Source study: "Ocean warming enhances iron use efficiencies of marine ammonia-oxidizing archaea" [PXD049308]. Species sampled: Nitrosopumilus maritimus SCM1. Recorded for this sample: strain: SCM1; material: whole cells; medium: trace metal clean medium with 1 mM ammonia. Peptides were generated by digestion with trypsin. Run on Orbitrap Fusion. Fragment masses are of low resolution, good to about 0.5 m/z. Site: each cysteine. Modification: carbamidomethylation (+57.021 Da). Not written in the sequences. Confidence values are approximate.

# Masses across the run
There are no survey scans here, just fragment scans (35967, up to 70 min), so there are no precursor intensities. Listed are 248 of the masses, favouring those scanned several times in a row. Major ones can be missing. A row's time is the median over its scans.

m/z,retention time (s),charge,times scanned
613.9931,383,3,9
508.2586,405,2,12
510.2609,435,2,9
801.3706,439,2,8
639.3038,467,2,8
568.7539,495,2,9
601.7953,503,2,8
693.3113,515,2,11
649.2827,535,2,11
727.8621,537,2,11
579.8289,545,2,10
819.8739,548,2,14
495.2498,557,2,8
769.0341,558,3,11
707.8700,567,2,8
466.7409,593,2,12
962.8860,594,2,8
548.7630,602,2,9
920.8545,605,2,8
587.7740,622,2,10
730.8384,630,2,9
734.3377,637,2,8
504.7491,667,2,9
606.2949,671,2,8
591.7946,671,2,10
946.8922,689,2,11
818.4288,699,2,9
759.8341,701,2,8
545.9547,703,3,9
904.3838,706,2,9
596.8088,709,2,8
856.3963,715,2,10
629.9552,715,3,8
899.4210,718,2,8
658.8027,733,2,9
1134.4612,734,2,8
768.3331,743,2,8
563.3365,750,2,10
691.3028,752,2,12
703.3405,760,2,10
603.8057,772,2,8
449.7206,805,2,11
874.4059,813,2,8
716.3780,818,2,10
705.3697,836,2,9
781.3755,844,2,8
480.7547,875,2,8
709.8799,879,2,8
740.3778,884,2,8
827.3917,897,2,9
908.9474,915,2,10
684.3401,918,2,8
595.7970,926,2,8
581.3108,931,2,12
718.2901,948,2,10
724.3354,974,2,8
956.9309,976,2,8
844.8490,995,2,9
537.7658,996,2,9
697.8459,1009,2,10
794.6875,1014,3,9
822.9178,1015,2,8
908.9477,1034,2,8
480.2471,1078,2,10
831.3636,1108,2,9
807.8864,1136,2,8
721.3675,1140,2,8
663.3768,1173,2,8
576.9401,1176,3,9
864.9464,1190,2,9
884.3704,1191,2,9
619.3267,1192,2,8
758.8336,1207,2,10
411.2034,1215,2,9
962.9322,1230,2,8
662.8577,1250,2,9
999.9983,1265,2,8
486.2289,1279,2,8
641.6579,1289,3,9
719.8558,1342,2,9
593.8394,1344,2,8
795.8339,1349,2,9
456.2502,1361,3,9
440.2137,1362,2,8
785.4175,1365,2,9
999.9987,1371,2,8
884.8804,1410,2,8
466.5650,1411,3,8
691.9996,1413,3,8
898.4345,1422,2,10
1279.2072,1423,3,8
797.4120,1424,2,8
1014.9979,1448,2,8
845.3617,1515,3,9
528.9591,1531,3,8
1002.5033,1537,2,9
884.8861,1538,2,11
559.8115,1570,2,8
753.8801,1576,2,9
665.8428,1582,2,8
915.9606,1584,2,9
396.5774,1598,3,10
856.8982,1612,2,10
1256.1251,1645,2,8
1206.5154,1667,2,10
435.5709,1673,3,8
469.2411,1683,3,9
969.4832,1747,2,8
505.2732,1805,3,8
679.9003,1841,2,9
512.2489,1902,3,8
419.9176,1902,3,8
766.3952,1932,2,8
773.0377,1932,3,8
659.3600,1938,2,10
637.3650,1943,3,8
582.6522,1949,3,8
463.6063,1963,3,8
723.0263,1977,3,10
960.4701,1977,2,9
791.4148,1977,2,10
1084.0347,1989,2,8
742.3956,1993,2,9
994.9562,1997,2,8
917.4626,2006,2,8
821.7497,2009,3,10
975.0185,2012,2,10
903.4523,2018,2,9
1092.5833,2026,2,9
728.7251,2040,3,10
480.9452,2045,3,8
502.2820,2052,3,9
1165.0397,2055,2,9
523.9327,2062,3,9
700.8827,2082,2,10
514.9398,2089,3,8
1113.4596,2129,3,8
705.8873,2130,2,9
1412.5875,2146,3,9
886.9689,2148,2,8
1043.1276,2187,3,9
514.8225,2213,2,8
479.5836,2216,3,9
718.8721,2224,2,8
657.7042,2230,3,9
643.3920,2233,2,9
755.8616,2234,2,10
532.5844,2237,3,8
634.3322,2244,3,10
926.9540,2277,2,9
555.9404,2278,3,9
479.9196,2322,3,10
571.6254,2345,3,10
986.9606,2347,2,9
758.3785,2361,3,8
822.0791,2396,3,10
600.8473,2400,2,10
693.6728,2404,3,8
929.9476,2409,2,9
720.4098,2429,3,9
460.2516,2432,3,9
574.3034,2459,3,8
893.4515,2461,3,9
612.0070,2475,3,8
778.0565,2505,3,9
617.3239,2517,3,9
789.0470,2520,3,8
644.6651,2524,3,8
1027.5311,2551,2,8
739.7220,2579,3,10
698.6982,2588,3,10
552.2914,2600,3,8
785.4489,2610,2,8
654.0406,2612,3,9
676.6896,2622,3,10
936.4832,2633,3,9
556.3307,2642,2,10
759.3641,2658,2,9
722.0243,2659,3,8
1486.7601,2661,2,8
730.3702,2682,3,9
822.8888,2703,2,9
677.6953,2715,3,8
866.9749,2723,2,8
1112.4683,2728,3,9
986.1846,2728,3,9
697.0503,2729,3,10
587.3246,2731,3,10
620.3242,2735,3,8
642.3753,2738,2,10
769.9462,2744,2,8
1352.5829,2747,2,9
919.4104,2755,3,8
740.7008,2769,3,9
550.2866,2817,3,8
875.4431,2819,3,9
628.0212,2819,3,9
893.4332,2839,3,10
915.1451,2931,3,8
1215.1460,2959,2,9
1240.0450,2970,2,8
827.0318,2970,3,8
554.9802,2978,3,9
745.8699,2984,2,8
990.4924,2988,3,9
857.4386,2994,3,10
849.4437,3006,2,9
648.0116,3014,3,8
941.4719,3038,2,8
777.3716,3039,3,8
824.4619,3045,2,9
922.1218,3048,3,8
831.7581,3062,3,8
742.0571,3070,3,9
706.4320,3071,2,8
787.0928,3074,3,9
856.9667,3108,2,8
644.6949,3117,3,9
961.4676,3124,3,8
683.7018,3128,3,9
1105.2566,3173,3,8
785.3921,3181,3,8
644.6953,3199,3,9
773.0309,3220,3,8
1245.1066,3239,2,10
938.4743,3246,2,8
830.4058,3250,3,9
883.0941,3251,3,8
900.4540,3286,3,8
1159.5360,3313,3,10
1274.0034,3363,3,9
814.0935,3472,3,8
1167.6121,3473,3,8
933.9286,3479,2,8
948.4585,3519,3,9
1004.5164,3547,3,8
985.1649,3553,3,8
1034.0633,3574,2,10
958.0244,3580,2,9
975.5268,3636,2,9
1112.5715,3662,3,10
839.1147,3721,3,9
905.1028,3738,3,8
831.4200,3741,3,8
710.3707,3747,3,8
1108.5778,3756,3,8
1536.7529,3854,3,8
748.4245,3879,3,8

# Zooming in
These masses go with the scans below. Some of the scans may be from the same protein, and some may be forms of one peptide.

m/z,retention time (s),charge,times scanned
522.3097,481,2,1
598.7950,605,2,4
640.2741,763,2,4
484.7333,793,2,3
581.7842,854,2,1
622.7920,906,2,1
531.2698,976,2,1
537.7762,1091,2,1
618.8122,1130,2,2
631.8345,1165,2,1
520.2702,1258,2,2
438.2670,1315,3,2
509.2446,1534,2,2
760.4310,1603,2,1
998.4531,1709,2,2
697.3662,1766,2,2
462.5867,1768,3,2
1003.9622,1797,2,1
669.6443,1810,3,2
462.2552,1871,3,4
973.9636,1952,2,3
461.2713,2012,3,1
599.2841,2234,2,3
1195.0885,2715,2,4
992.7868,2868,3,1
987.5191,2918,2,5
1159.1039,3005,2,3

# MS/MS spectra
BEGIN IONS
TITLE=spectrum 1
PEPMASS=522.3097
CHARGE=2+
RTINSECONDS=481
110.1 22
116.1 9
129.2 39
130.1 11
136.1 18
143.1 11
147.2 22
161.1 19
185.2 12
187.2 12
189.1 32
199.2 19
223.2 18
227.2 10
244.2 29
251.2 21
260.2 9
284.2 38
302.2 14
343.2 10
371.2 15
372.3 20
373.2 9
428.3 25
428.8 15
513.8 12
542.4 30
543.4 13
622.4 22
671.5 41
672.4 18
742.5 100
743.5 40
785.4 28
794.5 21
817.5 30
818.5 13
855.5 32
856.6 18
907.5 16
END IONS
Putative peptide: STIAEGLKPK, probability 99%
What each peak is: 147.2 -> y1 | 244.2 -> y2 | 372.3 -> y3 | 542.4 -> y5 | 671.5 -> y6 | 742.5 -> y7 | 855.5 -> y8 | 428.3 -> y8++ | 189.1 -> b2 | 302.2 -> b3 | 373.2 -> b4 | 129.2 -> y1-H2O | 227.2 -> y2-NH3 | 284.2 -> b3-H2O | 161.1 -> a2 | 543.4 -> y5 M+1 | 743.5 -> y7 M+1 | 856.6 -> y8 M+1

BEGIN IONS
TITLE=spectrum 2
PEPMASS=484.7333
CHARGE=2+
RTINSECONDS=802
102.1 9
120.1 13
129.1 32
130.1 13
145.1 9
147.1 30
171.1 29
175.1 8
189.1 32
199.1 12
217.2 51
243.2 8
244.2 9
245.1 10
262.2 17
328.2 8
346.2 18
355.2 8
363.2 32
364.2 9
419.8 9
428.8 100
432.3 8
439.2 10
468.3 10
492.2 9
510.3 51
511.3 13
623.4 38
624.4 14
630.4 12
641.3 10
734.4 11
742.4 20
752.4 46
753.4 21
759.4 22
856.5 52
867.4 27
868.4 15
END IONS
Putative peptide: TDEIFTDK, probability 99%
What each peak is: 147.1 -> y1 | 262.2 -> y2 | 363.2 -> y3 | 510.3 -> y4 | 623.4 -> y5 | 752.4 -> y6 | 867.4 -> y7 | 217.2 -> b2 | 346.2 -> b3 | 129.1 -> y1-H2O | 244.2 -> y2-H2O | 245.1 -> y2-NH3 | 492.2 -> y4-H2O | 734.4 -> y6-H2O | 199.1 -> b2-H2O | 328.2 -> b3-H2O | 189.1 -> a2 | 120.1 -> imm. F | 364.2 -> y3 M+1 | 511.3 -> y4 M+1 | 624.4 -> y5 M+1 | 753.4 -> y6 M+1 | 868.4 -> y7 M+1

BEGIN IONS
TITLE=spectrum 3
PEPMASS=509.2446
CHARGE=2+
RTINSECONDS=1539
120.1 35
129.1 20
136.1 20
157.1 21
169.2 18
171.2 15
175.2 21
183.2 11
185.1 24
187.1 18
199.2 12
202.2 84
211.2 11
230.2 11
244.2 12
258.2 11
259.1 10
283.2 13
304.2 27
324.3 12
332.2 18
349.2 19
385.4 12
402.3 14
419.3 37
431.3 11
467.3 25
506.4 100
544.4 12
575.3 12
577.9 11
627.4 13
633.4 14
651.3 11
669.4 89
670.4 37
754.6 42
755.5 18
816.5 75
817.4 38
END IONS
Putative peptide: SNFYSPFR, probability 99%
What each peak is: 175.2 -> y1 | 419.3 -> y3 | 506.4 -> y4 | 669.4 -> y5 | 816.5 -> y6 | 202.2 -> b2 | 349.2 -> b3 | 157.1 -> y1-H2O | 304.2 -> y2-H2O | 402.3 -> y3-NH3 | 185.1 -> b2-NH3 | 332.2 -> b3-NH3 | 120.1 -> imm. F | 136.1 -> imm. Y | 670.4 -> y5 M+1 | 817.4 -> y6 M+1

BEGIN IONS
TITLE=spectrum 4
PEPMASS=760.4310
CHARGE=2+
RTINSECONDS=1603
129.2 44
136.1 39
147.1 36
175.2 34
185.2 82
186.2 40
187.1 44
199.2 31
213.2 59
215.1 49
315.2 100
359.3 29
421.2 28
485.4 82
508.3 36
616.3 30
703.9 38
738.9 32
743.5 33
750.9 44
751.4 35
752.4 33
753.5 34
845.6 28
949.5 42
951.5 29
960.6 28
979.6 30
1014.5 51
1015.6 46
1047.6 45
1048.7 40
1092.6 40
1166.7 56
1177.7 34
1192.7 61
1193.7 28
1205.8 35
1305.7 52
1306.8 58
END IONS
Putative peptide: ITLNEGDIVHIPAK, probability 99%
What each peak is: 147.1 -> y1 | 315.2 -> y3 | 949.5 -> y9 | 1192.7 -> y11 | 1305.7 -> y12 | 703.9 -> y13++ | 215.1 -> b2 | 743.5 -> b7 | 1092.6 -> b10 | 1205.8 -> b11 | 129.2 -> y1-H2O | 187.1 -> a2 | 751.4 -> prec-H2O++ | 1193.7 -> y11 M+1

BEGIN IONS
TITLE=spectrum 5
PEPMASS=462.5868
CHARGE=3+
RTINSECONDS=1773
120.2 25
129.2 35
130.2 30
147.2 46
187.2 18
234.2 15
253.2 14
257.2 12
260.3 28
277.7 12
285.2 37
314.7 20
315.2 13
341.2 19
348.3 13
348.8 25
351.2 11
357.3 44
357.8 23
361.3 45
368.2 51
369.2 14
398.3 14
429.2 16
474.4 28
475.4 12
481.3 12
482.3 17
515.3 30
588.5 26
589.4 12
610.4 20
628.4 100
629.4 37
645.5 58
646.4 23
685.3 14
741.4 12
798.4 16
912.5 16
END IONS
Putative peptide: LFHDDLGNLTIK, probability 99%
What each peak is: 147.2 -> y1 | 260.3 -> y2 | 361.3 -> y3 | 474.4 -> y4 | 588.5 -> y5 | 645.5 -> y6 | 398.3 -> b3 | 257.2 -> b4++ | 628.4 -> b5 | 741.4 -> b6 | 798.4 -> b7 | 912.5 -> b8 | 129.2 -> y1-H2O | 610.4 -> b5-H2O | 120.2 -> imm. F | 589.4 -> y5 M+1 | 629.4 -> b5 M+1 | 646.4 -> y6 M+1

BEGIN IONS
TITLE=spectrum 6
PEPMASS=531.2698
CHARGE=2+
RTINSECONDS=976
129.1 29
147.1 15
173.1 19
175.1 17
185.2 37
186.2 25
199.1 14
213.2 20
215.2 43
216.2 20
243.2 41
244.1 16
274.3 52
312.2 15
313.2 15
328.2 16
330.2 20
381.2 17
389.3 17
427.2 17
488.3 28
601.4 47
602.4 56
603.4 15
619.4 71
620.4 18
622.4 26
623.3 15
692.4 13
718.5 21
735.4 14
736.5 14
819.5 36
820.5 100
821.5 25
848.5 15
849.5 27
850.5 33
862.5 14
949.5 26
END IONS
Putative peptide: IESMPSIER, probability 99%
What each peak is: 175.1 -> y1 | 601.4 -> y5 | 819.5 -> y7 | 243.2 -> b2 | 330.2 -> b3 | 312.2 -> b3-H2O | 215.2 -> a2

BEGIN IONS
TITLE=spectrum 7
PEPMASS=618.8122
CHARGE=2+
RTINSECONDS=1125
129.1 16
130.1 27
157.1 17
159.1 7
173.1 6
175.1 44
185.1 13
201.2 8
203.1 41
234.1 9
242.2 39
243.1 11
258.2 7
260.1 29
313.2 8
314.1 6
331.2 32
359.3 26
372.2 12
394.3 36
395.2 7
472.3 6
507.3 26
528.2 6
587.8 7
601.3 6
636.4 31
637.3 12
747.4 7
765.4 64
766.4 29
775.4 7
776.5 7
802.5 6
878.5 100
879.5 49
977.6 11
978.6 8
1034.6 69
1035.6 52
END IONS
Putative peptide: TTGVIEEICSK, probability 99%
What each peak is: 234.1 -> y2 | 394.3 -> y3 | 507.3 -> y4 | 636.4 -> y5 | 765.4 -> y6 | 878.5 -> y7 | 977.6 -> y8 | 1034.6 -> y9 | 203.1 -> b2 | 260.1 -> b3 | 359.3 -> b4 | 472.3 -> b5 | 601.3 -> b6 | 129.1 -> y1-H2O | 130.1 -> y1-NH3 | 747.4 -> y6-H2O | 185.1 -> b2-H2O | 242.2 -> b3-H2O | 175.1 -> a2 | 331.2 -> a4 | 395.2 -> y3 M+1 | 637.3 -> y5 M+1 | 766.4 -> y6 M+1 | 879.5 -> y7 M+1 | 978.6 -> y8 M+1 | 1035.6 -> y9 M+1

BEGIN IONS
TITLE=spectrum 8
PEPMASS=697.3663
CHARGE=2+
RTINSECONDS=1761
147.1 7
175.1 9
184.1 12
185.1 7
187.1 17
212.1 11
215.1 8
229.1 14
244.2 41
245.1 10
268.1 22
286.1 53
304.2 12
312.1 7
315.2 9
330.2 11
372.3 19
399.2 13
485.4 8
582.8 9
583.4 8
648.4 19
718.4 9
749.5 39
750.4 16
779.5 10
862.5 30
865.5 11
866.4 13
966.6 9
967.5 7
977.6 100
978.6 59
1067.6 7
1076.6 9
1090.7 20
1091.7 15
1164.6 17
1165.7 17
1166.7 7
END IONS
Putative peptide: DSTIDITYLGAPK, probability 99%
What each peak is: 147.1 -> y1 | 244.2 -> y2 | 315.2 -> y3 | 372.3 -> y4 | 485.4 -> y5 | 648.4 -> y6 | 749.5 -> y7 | 862.5 -> y8 | 977.6 -> y9 | 1090.7 -> y10 | 304.2 -> b3 | 286.1 -> b3-H2O | 399.2 -> b4-H2O | 175.1 -> a2 | 718.4 -> a7 | 750.4 -> y7 M+1 | 978.6 -> y9 M+1 | 1091.7 -> y10 M+1

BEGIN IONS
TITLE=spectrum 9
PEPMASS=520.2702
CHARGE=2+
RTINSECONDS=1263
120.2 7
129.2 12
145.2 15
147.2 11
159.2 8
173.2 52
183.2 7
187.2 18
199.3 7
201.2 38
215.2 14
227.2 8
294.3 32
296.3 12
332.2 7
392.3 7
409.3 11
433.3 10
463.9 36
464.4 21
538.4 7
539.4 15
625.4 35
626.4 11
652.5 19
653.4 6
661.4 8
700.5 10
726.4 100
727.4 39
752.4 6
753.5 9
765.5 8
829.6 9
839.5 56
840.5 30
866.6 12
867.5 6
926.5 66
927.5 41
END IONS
Putative peptide: LSITSEDFK, probability 99%
What each peak is: 147.2 -> y1 | 294.3 -> y2 | 409.3 -> y3 | 538.4 -> y4 | 625.4 -> y5 | 726.4 -> y6 | 839.5 -> y7 | 926.5 -> y8 | 463.9 -> y8++ | 201.2 -> b2 | 129.2 -> y1-H2O | 392.3 -> y3-NH3 | 183.2 -> b2-H2O | 296.3 -> b3-H2O | 173.2 -> a2 | 120.2 -> imm. F | 626.4 -> y5 M+1 | 727.4 -> y6 M+1 | 840.5 -> y7 M+1 | 927.5 -> y8 M+1

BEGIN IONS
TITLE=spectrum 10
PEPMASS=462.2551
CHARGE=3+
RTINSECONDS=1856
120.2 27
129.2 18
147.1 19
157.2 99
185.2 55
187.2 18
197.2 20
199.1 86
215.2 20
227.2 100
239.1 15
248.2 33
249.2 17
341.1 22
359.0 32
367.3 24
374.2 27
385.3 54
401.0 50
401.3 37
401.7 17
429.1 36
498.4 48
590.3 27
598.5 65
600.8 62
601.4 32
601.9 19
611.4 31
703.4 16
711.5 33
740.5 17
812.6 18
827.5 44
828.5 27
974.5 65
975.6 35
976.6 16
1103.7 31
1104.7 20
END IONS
Putative peptide: IAPEFSELLHTK, probability 99%
What each peak is: 147.1 -> y1 | 248.2 -> y2 | 385.3 -> y3 | 498.4 -> y4 | 611.4 -> y5 | 740.5 -> y6 | 827.5 -> y7 | 974.5 -> y8 | 1103.7 -> y9 | 600.8 -> y10++ | 401.0 -> y10+++ | 185.2 -> b2 | 129.2 -> y1-H2O | 367.3 -> y3-H2O | 157.2 -> a2 | 120.2 -> imm. F | 828.5 -> y7 M+1 | 975.6 -> y8 M+1 | 1104.7 -> y9 M+1

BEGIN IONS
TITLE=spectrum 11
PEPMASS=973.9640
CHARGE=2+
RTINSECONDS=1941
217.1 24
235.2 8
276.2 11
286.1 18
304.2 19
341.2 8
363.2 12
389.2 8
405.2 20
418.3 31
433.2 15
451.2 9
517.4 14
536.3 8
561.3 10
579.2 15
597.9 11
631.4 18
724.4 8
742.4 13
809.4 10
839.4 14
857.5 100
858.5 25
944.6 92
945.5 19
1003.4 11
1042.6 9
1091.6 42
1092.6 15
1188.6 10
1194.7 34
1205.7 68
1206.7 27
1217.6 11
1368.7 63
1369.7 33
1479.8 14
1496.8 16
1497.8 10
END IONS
Putative peptide: TDSFQYNFSPENVGTIK, probability 99%
What each peak is: 418.3 -> y4 | 517.4 -> y5 | 631.4 -> y6 | 857.5 -> y8 | 944.6 -> y9 | 1091.6 -> y10 | 1205.7 -> y11 | 1368.7 -> y12 | 1496.8 -> y13 | 217.1 -> b2 | 304.2 -> b3 | 451.2 -> b4 | 579.2 -> b5 | 742.4 -> b6 | 1003.4 -> b8 | 1188.6 -> y11-NH3 | 1479.8 -> y13-NH3 | 286.1 -> b3-H2O | 433.2 -> b4-H2O | 561.3 -> b5-H2O | 724.4 -> b6-H2O | 276.2 -> a3 | 839.4 -> b7-NH3 or y8-H2O | 858.5 -> y8 M+1 | 945.5 -> y9 M+1 | 1092.6 -> y10 M+1 | 1206.7 -> y11 M+1 | 1369.7 -> y12 M+1 | 1497.8 -> y13 M+1

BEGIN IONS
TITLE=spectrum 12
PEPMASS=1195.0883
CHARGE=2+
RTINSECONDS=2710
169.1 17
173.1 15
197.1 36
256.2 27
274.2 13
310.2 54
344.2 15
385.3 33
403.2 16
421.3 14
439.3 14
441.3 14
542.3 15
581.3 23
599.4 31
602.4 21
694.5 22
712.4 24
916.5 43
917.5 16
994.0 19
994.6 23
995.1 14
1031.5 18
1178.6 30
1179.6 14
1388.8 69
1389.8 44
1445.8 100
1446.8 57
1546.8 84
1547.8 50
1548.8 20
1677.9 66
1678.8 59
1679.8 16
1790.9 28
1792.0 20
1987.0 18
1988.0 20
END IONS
Putative peptide: TATEPVIMTGPIFDSGGLYEYK, probability 99%
What each peak is: 310.2 -> y2 | 439.3 -> y3 | 602.4 -> y4 | 916.5 -> y8 | 1031.5 -> y9 | 1178.6 -> y10 | 1388.8 -> y12 | 1445.8 -> y13 | 1546.8 -> y14 | 1677.9 -> y15 | 1790.9 -> y16 | 1987.0 -> y18 | 994.0 -> y18++ | 173.1 -> b2 | 274.2 -> b3 | 403.2 -> b4 | 599.4 -> b6 | 712.4 -> b7 | 421.3 -> y3-H2O | 256.2 -> b3-H2O | 385.3 -> b4-H2O | 581.3 -> b6-H2O | 694.5 -> b7-H2O | 917.5 -> y8 M+1 | 1179.6 -> y10 M+1 | 1389.8 -> y12 M+1 | 1446.8 -> y13 M+1 | 1547.8 -> y14 M+1 | 1678.8 -> y15 M+1 | 1792.0 -> y16 M+1 | 1988.0 -> y18 M+1

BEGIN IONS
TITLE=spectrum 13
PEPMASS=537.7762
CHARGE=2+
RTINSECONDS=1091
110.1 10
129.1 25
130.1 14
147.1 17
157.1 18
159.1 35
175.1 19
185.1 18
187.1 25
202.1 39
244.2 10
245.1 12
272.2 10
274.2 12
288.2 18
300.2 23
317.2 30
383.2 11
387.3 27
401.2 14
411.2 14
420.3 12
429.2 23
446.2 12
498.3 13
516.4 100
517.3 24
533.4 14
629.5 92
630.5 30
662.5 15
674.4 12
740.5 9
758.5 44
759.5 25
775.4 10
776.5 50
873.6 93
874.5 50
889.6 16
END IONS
Putative peptide: SNDEIEVLR, probability 99%
What each peak is: 175.1 -> y1 | 288.2 -> y2 | 387.3 -> y3 | 516.4 -> y4 | 629.5 -> y5 | 758.5 -> y6 | 873.6 -> y7 | 202.1 -> b2 | 317.2 -> b3 | 446.2 -> b4 | 157.1 -> y1-H2O | 498.3 -> y4-H2O | 740.5 -> y6-H2O | 185.1 -> b2-NH3 | 300.2 -> b3-NH3 | 429.2 -> b4-NH3 | 517.3 -> y4 M+1 | 630.5 -> y5 M+1 | 759.5 -> y6 M+1 | 874.5 -> y7 M+1

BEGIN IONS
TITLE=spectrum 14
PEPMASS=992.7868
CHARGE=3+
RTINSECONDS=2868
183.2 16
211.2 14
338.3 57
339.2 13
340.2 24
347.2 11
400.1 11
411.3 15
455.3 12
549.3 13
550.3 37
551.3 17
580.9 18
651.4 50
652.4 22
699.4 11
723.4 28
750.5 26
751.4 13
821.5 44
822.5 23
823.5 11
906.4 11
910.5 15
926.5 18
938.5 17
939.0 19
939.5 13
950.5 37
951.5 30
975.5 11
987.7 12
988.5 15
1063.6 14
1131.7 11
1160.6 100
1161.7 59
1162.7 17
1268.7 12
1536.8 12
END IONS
Putative peptide: SDSQMYFELGPGQGDGFPLEAVTPDYR, probability 90%
What each peak is: 338.3 -> y2 | 550.3 -> y4 | 651.4 -> y5 | 750.5 -> y6 | 821.5 -> y7 | 411.3 -> y7++ | 950.5 -> y8 | 1063.6 -> y9 | 1160.6 -> y10 | 580.9 -> y10++ | 1536.8 -> y14 | 938.5 -> y18++ | 549.3 -> b5 | 988.5 -> b8 | 400.1 -> b4-H2O | 551.3 -> y4 M+1 | 652.4 -> y5 M+1 | 751.4 -> y6 M+1 | 822.5 -> y7 M+1 | 1161.7 -> y10 M+1

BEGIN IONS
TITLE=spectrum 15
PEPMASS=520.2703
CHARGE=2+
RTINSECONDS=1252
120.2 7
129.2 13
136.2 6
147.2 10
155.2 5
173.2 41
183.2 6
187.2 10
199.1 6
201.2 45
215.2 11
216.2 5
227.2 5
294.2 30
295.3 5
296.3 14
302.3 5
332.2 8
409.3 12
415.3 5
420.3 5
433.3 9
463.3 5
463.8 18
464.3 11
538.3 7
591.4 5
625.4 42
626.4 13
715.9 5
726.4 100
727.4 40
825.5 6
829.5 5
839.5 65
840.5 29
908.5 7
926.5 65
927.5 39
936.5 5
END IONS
The same precursor as scan 9 and at about the same time. Shared peaks include that scan's y2, y3, y4, y5, y6, y7, y8 and y8++.
Putative peptide: LSITSEDFK, probability 99%
What each peak is: 147.2 -> y1 | 294.2 -> y2 | 409.3 -> y3 | 538.3 -> y4 | 625.4 -> y5 | 726.4 -> y6 | 839.5 -> y7 | 420.3 -> y7++ | 926.5 -> y8 | 463.8 -> y8++ | 201.2 -> b2 | 415.3 -> b4 | 129.2 -> y1-H2O | 908.5 -> y8-H2O | 183.2 -> b2-H2O | 296.3 -> b3-H2O | 173.2 -> a2 | 120.2 -> imm. F | 626.4 -> y5 M+1 | 727.4 -> y6 M+1 | 840.5 -> y7 M+1 | 927.5 -> y8 M+1

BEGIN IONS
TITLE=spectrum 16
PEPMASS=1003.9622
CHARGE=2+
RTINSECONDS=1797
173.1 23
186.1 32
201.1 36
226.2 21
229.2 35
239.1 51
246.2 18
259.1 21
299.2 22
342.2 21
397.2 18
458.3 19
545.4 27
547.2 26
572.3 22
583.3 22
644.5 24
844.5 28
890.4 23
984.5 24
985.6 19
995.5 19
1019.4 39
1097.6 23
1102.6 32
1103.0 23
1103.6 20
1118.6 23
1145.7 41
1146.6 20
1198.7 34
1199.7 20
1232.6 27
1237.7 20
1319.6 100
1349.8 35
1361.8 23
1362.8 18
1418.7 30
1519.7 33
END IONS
Putative peptide: NALDDEGFSDVSIMSHAAK, probability 90%
What each peak is: 644.5 -> y6 | 844.5 -> y8 | 1145.7 -> y11 | 1349.8 -> y13 | 186.1 -> b2 | 299.2 -> b3 | 397.2 -> b4-NH3 | 1232.6 -> b12-H2O | 1146.6 -> y11 M+1

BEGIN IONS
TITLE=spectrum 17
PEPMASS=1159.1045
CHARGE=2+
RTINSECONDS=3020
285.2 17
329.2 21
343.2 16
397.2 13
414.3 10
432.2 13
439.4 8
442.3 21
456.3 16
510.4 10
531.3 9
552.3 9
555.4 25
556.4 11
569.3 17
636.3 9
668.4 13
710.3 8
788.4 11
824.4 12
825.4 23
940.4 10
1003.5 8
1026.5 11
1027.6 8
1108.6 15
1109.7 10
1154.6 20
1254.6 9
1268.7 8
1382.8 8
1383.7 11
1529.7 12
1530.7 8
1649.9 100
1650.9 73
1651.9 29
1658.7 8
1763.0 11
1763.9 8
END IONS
Putative peptide: VNDILLPAEVVTIDDYSLDGR, probability 90%
What each peak is: 710.3 -> y6 | 825.4 -> y7 | 940.4 -> y8 | 1154.6 -> y10 | 1649.9 -> y15 | 1763.0 -> y16 | 329.2 -> b3 | 442.3 -> b4 | 555.4 -> b5 | 668.4 -> b6 | 414.3 -> a4 | 556.4 -> b5 M+1 | 1650.9 -> y15 M+1 | 1763.9 -> y16 M+1

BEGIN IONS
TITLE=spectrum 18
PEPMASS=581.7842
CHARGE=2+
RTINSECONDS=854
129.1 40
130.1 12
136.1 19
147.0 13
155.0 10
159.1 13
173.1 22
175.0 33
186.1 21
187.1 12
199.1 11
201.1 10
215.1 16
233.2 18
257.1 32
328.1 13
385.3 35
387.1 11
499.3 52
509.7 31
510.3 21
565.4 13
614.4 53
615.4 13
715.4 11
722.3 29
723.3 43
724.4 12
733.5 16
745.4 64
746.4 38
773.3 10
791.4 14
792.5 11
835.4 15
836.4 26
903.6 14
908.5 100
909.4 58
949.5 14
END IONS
Putative peptide: VDIISTEDDR, probability 90%
What each peak is: 175.0 -> y1 | 722.3 -> y6 | 835.4 -> y7 | 215.1 -> b2 | 328.1 -> b3 | 387.1 -> y3-H2O | 510.3 -> b5-H2O

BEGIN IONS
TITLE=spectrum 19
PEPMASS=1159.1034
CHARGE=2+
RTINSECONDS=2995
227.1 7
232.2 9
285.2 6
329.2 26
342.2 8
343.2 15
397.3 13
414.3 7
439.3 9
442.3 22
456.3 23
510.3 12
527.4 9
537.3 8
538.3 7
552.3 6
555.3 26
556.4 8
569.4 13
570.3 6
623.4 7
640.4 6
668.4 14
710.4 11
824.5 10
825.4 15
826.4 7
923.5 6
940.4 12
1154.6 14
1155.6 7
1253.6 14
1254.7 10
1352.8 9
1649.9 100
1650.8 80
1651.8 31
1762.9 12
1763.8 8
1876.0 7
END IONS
The same precursor as scan 17 and at about the same time. Recurring here: that scan's b5, b6, y6, y7, y8, y10, y15 and y16.
Putative peptide: VNDILLPAEVVTIDDYSLDGR, probability 99%
What each peak is: 232.2 -> y2 | 710.4 -> y6 | 825.4 -> y7 | 940.4 -> y8 | 1154.6 -> y10 | 1253.6 -> y11 | 1352.8 -> y12 | 1649.9 -> y15 | 1762.9 -> y16 | 1876.0 -> y17 | 329.2 -> b3 | 442.3 -> b4 | 555.3 -> b5 | 668.4 -> b6 | 923.5 -> y8-NH3 | 537.3 -> b5-H2O | 414.3 -> a4 | 527.4 -> a5 | 640.4 -> a6 | 556.4 -> b5 M+1 | 826.4 -> y7 M+1 | 1155.6 -> y10 M+1 | 1254.7 -> y11 M+1 | 1650.8 -> y15 M+1 | 1763.8 -> y16 M+1

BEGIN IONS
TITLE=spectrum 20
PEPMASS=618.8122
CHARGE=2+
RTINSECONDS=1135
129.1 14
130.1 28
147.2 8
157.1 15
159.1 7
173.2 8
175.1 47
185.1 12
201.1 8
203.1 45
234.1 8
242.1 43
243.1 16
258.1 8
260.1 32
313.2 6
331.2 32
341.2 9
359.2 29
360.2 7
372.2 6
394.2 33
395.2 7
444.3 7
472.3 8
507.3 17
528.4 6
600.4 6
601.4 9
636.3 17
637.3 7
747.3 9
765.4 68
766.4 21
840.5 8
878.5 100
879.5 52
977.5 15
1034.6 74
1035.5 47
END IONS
Same precursor as scan 7 and at about the same time. Recurring here: scan 7's y2, y3, y4, y5, y6, y7, y8 and y9.
Putative peptide: TTGVIEEICSK, probability 99%
What each peak is: 147.2 -> y1 | 234.1 -> y2 | 394.2 -> y3 | 507.3 -> y4 | 636.3 -> y5 | 765.4 -> y6 | 878.5 -> y7 | 977.5 -> y8 | 1034.6 -> y9 | 203.1 -> b2 | 260.1 -> b3 | 359.2 -> b4 | 472.3 -> b5 | 601.4 -> b6 | 129.1 -> y1-H2O | 130.1 -> y1-NH3 | 747.3 -> y6-H2O | 185.1 -> b2-H2O | 242.1 -> b3-H2O | 341.2 -> b4-H2O | 175.1 -> a2 | 331.2 -> a4 | 444.3 -> a5 | 360.2 -> b4 M+1 | 395.2 -> y3 M+1 | 637.3 -> y5 M+1 | 766.4 -> y6 M+1 | 879.5 -> y7 M+1 | 1035.5 -> y9 M+1

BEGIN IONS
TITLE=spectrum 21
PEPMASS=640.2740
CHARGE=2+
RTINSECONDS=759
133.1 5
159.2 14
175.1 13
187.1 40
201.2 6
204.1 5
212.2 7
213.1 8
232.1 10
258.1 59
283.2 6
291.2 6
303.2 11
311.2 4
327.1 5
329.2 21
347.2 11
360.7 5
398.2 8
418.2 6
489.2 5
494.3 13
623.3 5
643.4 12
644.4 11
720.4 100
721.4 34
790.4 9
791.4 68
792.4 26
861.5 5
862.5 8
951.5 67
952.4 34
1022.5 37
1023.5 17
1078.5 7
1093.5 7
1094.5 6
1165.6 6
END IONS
Putative peptide: DAAACAPEFGDR, probability 99%
What each peak is: 175.1 -> y1 | 347.2 -> y3 | 494.3 -> y4 | 623.3 -> y5 | 720.4 -> y6 | 360.7 -> y6++ | 791.4 -> y7 | 951.5 -> y8 | 1022.5 -> y9 | 1093.5 -> y10 | 187.1 -> b2 | 258.1 -> b3 | 329.2 -> b4 | 489.2 -> b5 | 311.2 -> b4-H2O | 159.2 -> a2 | 721.4 -> y6 M+1 | 792.4 -> y7 M+1 | 952.4 -> y8 M+1 | 1023.5 -> y9 M+1 | 1094.5 -> y10 M+1

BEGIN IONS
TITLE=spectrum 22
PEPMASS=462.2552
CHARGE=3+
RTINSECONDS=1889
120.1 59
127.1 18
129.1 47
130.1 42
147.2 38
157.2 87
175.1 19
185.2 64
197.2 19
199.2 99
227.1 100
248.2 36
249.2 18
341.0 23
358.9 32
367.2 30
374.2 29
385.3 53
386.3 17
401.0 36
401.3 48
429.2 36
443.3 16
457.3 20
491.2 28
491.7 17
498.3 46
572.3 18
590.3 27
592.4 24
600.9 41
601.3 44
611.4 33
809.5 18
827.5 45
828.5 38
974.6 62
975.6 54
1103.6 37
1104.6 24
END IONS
The same precursor as scan 10. Recurring here: that scan's y3, y4, y5, y7, y8, y9, y10++ and y10+++.
Putative peptide: IAPEFSELLHTK, probability 99%
What each peak is: 147.2 -> y1 | 248.2 -> y2 | 385.3 -> y3 | 498.3 -> y4 | 611.4 -> y5 | 827.5 -> y7 | 974.6 -> y8 | 1103.6 -> y9 | 600.9 -> y10++ | 401.3 -> y10+++ | 185.2 -> b2 | 129.1 -> y1-H2O | 367.2 -> y3-H2O | 809.5 -> y7-H2O | 491.7 -> b9-H2O++ | 157.2 -> a2 | 120.1 -> imm. F | 386.3 -> y3 M+1 | 1104.6 -> y9 M+1

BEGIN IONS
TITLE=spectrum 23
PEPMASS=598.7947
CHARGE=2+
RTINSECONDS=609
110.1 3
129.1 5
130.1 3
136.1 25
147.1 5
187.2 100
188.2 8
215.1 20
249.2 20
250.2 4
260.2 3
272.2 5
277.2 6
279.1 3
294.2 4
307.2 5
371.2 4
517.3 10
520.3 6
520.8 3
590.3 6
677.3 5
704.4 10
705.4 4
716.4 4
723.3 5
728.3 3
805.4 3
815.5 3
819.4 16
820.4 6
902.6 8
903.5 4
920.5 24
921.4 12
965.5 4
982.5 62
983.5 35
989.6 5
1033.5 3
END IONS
Putative peptide: TIYDNSNEIK, probability 99%
What each peak is: 147.1 -> y1 | 260.2 -> y2 | 704.4 -> y6 | 819.4 -> y7 | 982.5 -> y8 | 215.1 -> b2 | 129.1 -> y1-H2O | 371.2 -> y3-H2O | 965.5 -> y8-NH3 | 677.3 -> b6-NH3 | 920.5 -> b8-NH3 | 1033.5 -> b9-NH3 | 187.2 -> a2 | 136.1 -> imm. Y | 705.4 -> y6 M+1 | 820.4 -> y7 M+1 | 921.4 -> b8-NH3 M+1 | 983.5 -> y8 M+1

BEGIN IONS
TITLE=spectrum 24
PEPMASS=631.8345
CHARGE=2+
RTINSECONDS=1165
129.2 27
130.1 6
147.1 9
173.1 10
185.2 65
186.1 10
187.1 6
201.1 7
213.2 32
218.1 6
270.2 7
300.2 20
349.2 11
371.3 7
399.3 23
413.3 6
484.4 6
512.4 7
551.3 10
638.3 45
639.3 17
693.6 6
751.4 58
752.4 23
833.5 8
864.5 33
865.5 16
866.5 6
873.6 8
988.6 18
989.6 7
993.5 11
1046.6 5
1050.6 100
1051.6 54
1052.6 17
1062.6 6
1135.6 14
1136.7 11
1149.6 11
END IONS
Putative peptide: VIGEILSSDSSR, probability 99%
What each peak is: 349.2 -> y3 | 551.3 -> y5 | 638.3 -> y6 | 751.4 -> y7 | 864.5 -> y8 | 993.5 -> y9 | 1050.6 -> y10 | 213.2 -> b2 | 270.2 -> b3 | 399.3 -> b4 | 512.4 -> b5 | 185.2 -> a2 | 371.3 -> a4 | 484.4 -> a5 | 639.3 -> y6 M+1 | 752.4 -> y7 M+1 | 865.5 -> y8 M+1 | 1051.6 -> y10 M+1

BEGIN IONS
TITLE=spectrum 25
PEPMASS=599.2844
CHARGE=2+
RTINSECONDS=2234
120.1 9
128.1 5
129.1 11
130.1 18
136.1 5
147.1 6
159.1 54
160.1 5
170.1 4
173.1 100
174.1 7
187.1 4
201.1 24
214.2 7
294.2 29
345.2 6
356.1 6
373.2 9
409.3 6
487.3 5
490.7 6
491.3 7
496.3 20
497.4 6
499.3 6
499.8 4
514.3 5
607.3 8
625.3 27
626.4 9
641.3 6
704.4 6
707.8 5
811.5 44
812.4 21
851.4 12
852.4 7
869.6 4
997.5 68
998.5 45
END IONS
Putative peptide: TVWWESDFK, probability 99%
What each peak is: 147.1 -> y1 | 294.2 -> y2 | 409.3 -> y3 | 496.3 -> y4 | 625.3 -> y5 | 811.5 -> y6 | 997.5 -> y7 | 499.3 -> y7++ | 201.1 -> b2 | 129.1 -> y1-H2O | 130.1 -> y1-NH3 | 607.3 -> y5-H2O | 173.1 -> a2 | 120.1 -> imm. F | 159.1 -> imm. W | 497.4 -> y4 M+1 | 626.4 -> y5 M+1 | 812.4 -> y6 M+1 | 998.5 -> y7 M+1

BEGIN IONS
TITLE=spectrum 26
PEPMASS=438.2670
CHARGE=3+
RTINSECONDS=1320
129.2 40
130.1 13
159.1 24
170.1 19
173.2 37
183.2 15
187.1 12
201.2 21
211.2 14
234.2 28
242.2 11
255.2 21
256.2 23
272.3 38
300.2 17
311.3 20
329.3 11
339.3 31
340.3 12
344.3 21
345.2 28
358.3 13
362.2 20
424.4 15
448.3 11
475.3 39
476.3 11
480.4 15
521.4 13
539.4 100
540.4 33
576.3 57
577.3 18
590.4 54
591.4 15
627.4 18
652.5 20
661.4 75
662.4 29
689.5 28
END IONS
Putative peptide: SLKPIIADIQSK, probability 99%
What each peak is: 234.2 -> y2 | 362.2 -> y3 | 475.3 -> y4 | 590.4 -> y5 | 661.4 -> y6 | 201.2 -> b2 | 329.3 -> b3 | 539.4 -> b5 | 652.5 -> b6 | 129.2 -> y1-H2O | 344.3 -> y3-H2O | 345.2 -> y3-NH3 | 183.2 -> b2-H2O | 311.3 -> b3-H2O | 521.4 -> b5-H2O | 173.2 -> a2 | 591.4 -> y5 M+1 | 662.4 -> y6 M+1

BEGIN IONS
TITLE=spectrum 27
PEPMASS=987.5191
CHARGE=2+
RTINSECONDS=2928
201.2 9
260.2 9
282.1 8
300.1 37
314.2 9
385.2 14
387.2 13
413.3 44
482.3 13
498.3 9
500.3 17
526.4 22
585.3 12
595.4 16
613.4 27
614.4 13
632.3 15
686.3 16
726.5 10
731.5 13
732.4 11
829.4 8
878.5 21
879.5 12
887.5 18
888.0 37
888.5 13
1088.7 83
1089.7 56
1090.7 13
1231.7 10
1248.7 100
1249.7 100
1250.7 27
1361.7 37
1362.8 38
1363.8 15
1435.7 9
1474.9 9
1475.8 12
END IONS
Putative peptide: LSPSDLICPIFVQEDIK, probability 99%
What each peak is: 260.2 -> y2 | 632.3 -> y5 | 731.5 -> y6 | 878.5 -> y7 | 1088.7 -> y9 | 1248.7 -> y10 | 1361.7 -> y11 | 1474.9 -> y12 | 887.5 -> y15++ | 201.2 -> b2 | 385.2 -> b4 | 500.3 -> b5 | 613.4 -> b6 | 726.5 -> b7 | 1231.7 -> y10-NH3 | 482.3 -> b5-H2O | 595.4 -> b6-H2O | 585.3 -> a6 | 879.5 -> y7 M+1 | 1089.7 -> y9 M+1 | 1362.8 -> y11 M+1

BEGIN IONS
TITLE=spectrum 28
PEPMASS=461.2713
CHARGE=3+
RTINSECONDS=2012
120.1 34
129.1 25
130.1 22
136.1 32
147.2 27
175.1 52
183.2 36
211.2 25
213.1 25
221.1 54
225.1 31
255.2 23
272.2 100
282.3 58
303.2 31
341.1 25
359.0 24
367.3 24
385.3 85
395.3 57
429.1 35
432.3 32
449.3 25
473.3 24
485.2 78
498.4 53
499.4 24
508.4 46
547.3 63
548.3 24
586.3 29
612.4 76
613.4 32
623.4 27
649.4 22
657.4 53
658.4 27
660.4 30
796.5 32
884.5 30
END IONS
Putative peptide: TFSHIAINILPR, probability 99%
What each peak is: 175.1 -> y1 | 272.2 -> y2 | 385.3 -> y3 | 498.4 -> y4 | 612.4 -> y5 | 796.5 -> y7 | 473.3 -> b4 | 586.3 -> b5 | 657.4 -> b6 | 884.5 -> b8 | 255.2 -> y2-NH3 | 367.3 -> y3-H2O | 221.1 -> a2 | 120.1 -> imm. F | 613.4 -> y5 M+1 | 658.4 -> b6 M+1

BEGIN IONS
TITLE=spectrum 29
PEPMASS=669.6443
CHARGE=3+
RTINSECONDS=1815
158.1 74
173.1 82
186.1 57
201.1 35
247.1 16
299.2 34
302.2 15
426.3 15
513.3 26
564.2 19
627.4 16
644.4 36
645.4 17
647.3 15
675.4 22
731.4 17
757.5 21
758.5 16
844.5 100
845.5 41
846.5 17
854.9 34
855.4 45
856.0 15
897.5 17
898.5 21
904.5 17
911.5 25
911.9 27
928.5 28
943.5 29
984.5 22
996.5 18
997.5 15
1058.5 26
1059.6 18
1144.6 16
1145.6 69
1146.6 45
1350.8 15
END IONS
Same neutral mass as scan 16, at another charge and at about the same time. The peaks in common include scan 16's b2, b3, y6, y8 and y11.
Putative peptide: NALDDEGFSDVSIMSHAAK, probability 99%
What each peak is: 426.3 -> y4 | 513.3 -> y5 | 644.4 -> y6 | 757.5 -> y7 | 844.5 -> y8 | 943.5 -> y9 | 1058.5 -> y10 | 1145.6 -> y11 | 647.3 -> y12++ | 675.4 -> y13++ | 854.9 -> y16++ | 911.9 -> y17++ | 186.1 -> b2 | 299.2 -> b3 | 201.1 -> y2-NH3 | 158.1 -> a2 | 645.4 -> y6 M+1 | 845.5 -> y8 M+1 | 1059.6 -> y10 M+1 | 1146.6 -> y11 M+1

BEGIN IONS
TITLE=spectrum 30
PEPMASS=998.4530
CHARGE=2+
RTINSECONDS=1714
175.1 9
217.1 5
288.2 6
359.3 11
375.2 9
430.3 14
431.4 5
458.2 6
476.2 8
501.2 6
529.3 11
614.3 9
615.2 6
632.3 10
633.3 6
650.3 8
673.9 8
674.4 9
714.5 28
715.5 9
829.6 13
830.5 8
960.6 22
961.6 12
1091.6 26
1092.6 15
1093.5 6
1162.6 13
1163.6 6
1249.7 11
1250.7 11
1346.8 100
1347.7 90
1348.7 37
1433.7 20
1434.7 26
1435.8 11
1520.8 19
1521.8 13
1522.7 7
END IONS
Putative peptide: AGMDTSSPSAMMDGQVAAIR, probability 99%
What each peak is: 175.1 -> y1 | 288.2 -> y2 | 359.3 -> y3 | 430.3 -> y4 | 529.3 -> y5 | 714.5 -> y7 | 829.6 -> y8 | 960.6 -> y9 | 1091.6 -> y10 | 1162.6 -> y11 | 1249.7 -> y12 | 1346.8 -> y13 | 673.9 -> y13++ | 1433.7 -> y14 | 1520.8 -> y15 | 375.2 -> b4 | 476.2 -> b5 | 650.3 -> b7 | 458.2 -> b5-H2O | 632.3 -> b7-H2O | 431.4 -> y4 M+1 | 715.5 -> y7 M+1 | 830.5 -> y8 M+1 | 961.6 -> y9 M+1 | 1092.6 -> y10 M+1 | 1163.6 -> y11 M+1 | 1250.7 -> y12 M+1 | 1347.7 -> y13 M+1 | 1521.8 -> y15 M+1

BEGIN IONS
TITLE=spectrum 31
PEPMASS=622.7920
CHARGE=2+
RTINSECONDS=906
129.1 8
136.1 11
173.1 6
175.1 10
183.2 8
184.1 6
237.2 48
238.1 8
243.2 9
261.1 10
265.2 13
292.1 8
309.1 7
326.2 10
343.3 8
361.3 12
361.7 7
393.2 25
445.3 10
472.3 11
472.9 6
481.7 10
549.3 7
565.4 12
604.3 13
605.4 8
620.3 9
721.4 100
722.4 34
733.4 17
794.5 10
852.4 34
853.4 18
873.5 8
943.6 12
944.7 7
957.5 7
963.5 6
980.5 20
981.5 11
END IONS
Putative peptide: TYQMPYTNAR, probability 90%
What each peak is: 175.1 -> y1 | 721.4 -> y6 | 361.3 -> y6++ | 852.4 -> y7 | 980.5 -> y8 | 265.2 -> b2 | 393.2 -> b3 | 343.3 -> y3-NH3 | 963.5 -> y8-NH3 | 481.7 -> y8-H2O++ | 604.3 -> b5-NH3 | 237.2 -> a2 | 136.1 -> imm. Y | 722.4 -> y6 M+1 | 853.4 -> y7 M+1 | 981.5 -> y8 M+1

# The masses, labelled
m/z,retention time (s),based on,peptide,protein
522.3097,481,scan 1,STIAEGLKPK,"Dephospho-CoA kinase, CoaE (A9A3X6)"
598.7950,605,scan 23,TIYDNSNEIK,Uncharacterized protein (A9A2P5)
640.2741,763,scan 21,DAAACAPEFGDR,Delta-aminolevulinic acid dehydratase (A9A1Z2)
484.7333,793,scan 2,TDEIFTDK,Uncharacterized protein (A9A2P5)
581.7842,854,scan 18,VDIISTEDDR,"Transcriptional regulator, ArsR family (A9A2L6)"
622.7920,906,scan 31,TYQMPYTNAR,Delta-aminolevulinic acid dehydratase (A9A1Z2)
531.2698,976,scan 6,IESMPSIER,Delta-aminolevulinic acid dehydratase (A9A1Z2)
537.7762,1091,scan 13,SNDEIEVLR,"Dephospho-CoA kinase, CoaE (A9A3X6)"
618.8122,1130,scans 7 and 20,TTGVIEEICSK,Translation initiation factor 2 subunit alpha (A9A116)
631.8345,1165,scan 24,VIGEILSSDSSR,"Transcriptional regulator, ArsR family (A9A2L6)"
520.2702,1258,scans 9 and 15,LSITSEDFK,Translation initiation factor 2 subunit alpha (A9A116)
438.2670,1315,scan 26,SLKPIIADIQSK,Translation initiation factor 2 subunit alpha (A9A116)
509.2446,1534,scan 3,SNFYSPFR,Delta-aminolevulinic acid dehydratase (A9A1Z2)
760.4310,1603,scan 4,ITLNEGDIVHIPAK,Cupin 2 conserved barrel domain protein (A9A3I6)
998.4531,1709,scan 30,AGMDTSSPSAMMDGQVAAIR,Delta-aminolevulinic acid dehydratase (A9A1Z2)
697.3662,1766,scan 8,DSTIDITYLGAPK,Translation initiation factor 2 subunit alpha (A9A116)
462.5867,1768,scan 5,LFHDDLGNLTIK,Uncharacterized protein (A9A2P5)
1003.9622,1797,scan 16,NALDDEGFSDVSIMSHAAK,Delta-aminolevulinic acid dehydratase (A9A1Z2)
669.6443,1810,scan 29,NALDDEGFSDVSIMSHAAK,Delta-aminolevulinic acid dehydratase (A9A1Z2)
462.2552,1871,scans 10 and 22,IAPEFSELLHTK,Uncharacterized protein (A9A2P5)
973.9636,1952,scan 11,TDSFQYNFSPENVGTIK,Uncharacterized protein (A9A2P5)
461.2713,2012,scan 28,TFSHIAINILPR,Cupin 2 conserved barrel domain protein (A9A3I6)
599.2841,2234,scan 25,TVWWESDFK,Cupin 2 conserved barrel domain protein (A9A3I6)
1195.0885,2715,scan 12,TATEPVIMTGPIFDSGGLYEYK,Uncharacterized protein (A9A2P5)
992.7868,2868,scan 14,SDSQMYFELGPGQGDGFPLEAVTPDYR,Uncharacterized protein (A9A2P5)
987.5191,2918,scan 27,LSPSDLICPIFVQEDIK,Delta-aminolevulinic acid dehydratase (A9A1Z2)
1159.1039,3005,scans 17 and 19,VNDILLPAEVVTIDDYSLDGR,Uncharacterized protein (A9A2P5)

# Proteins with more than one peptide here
- Scans 1 and 13: 2 peptides of Dephospho-CoA kinase, CoaE (Nmar_1780, A9A3X6). These scans cover residues 32-41 and 107-115 of its 197 residues.
- Scans 2, 5, 10, 11, 12, 14, 17, 19, 22 and 23: 8 peptides of Uncharacterized protein (Nmar_1676, A9A2P5). These scans cover residues 94-115, 130-151, 237-248, 253-273, 295-321, 345-352 and 384-400 of its 573 residues.
- Scans 3, 6, 16, 21, 27, 29, 30 and 31: 7 peptides of Delta-aminolevulinic acid dehydratase (Nmar_0509, A9A1Z2). These scans cover residues 26-42, 47-55, 158-196, 199-218 and 220-229 of its 326 residues.
- Scans 4, 25 and 28: 3 peptides of Cupin 2 conserved barrel domain protein (Nmar_1022, A9A3I6). These scans cover residues 92-105, 118-129 and 136-144 of its 151 residues.
- Scans 7, 8, 9, 15, 20 and 26: 4 peptides of Translation initiation factor 2 subunit alpha (Nmar_0077, A9A116). These scans cover residues 159-169, 205-217, 220-228 and 233-244 of its 265 residues.
- Scans 18 and 24: 2 peptides of Transcriptional regulator, ArsR family (Nmar_1359, A9A2L6). These scans cover residues 12-21 and 24-35 of its 225 residues.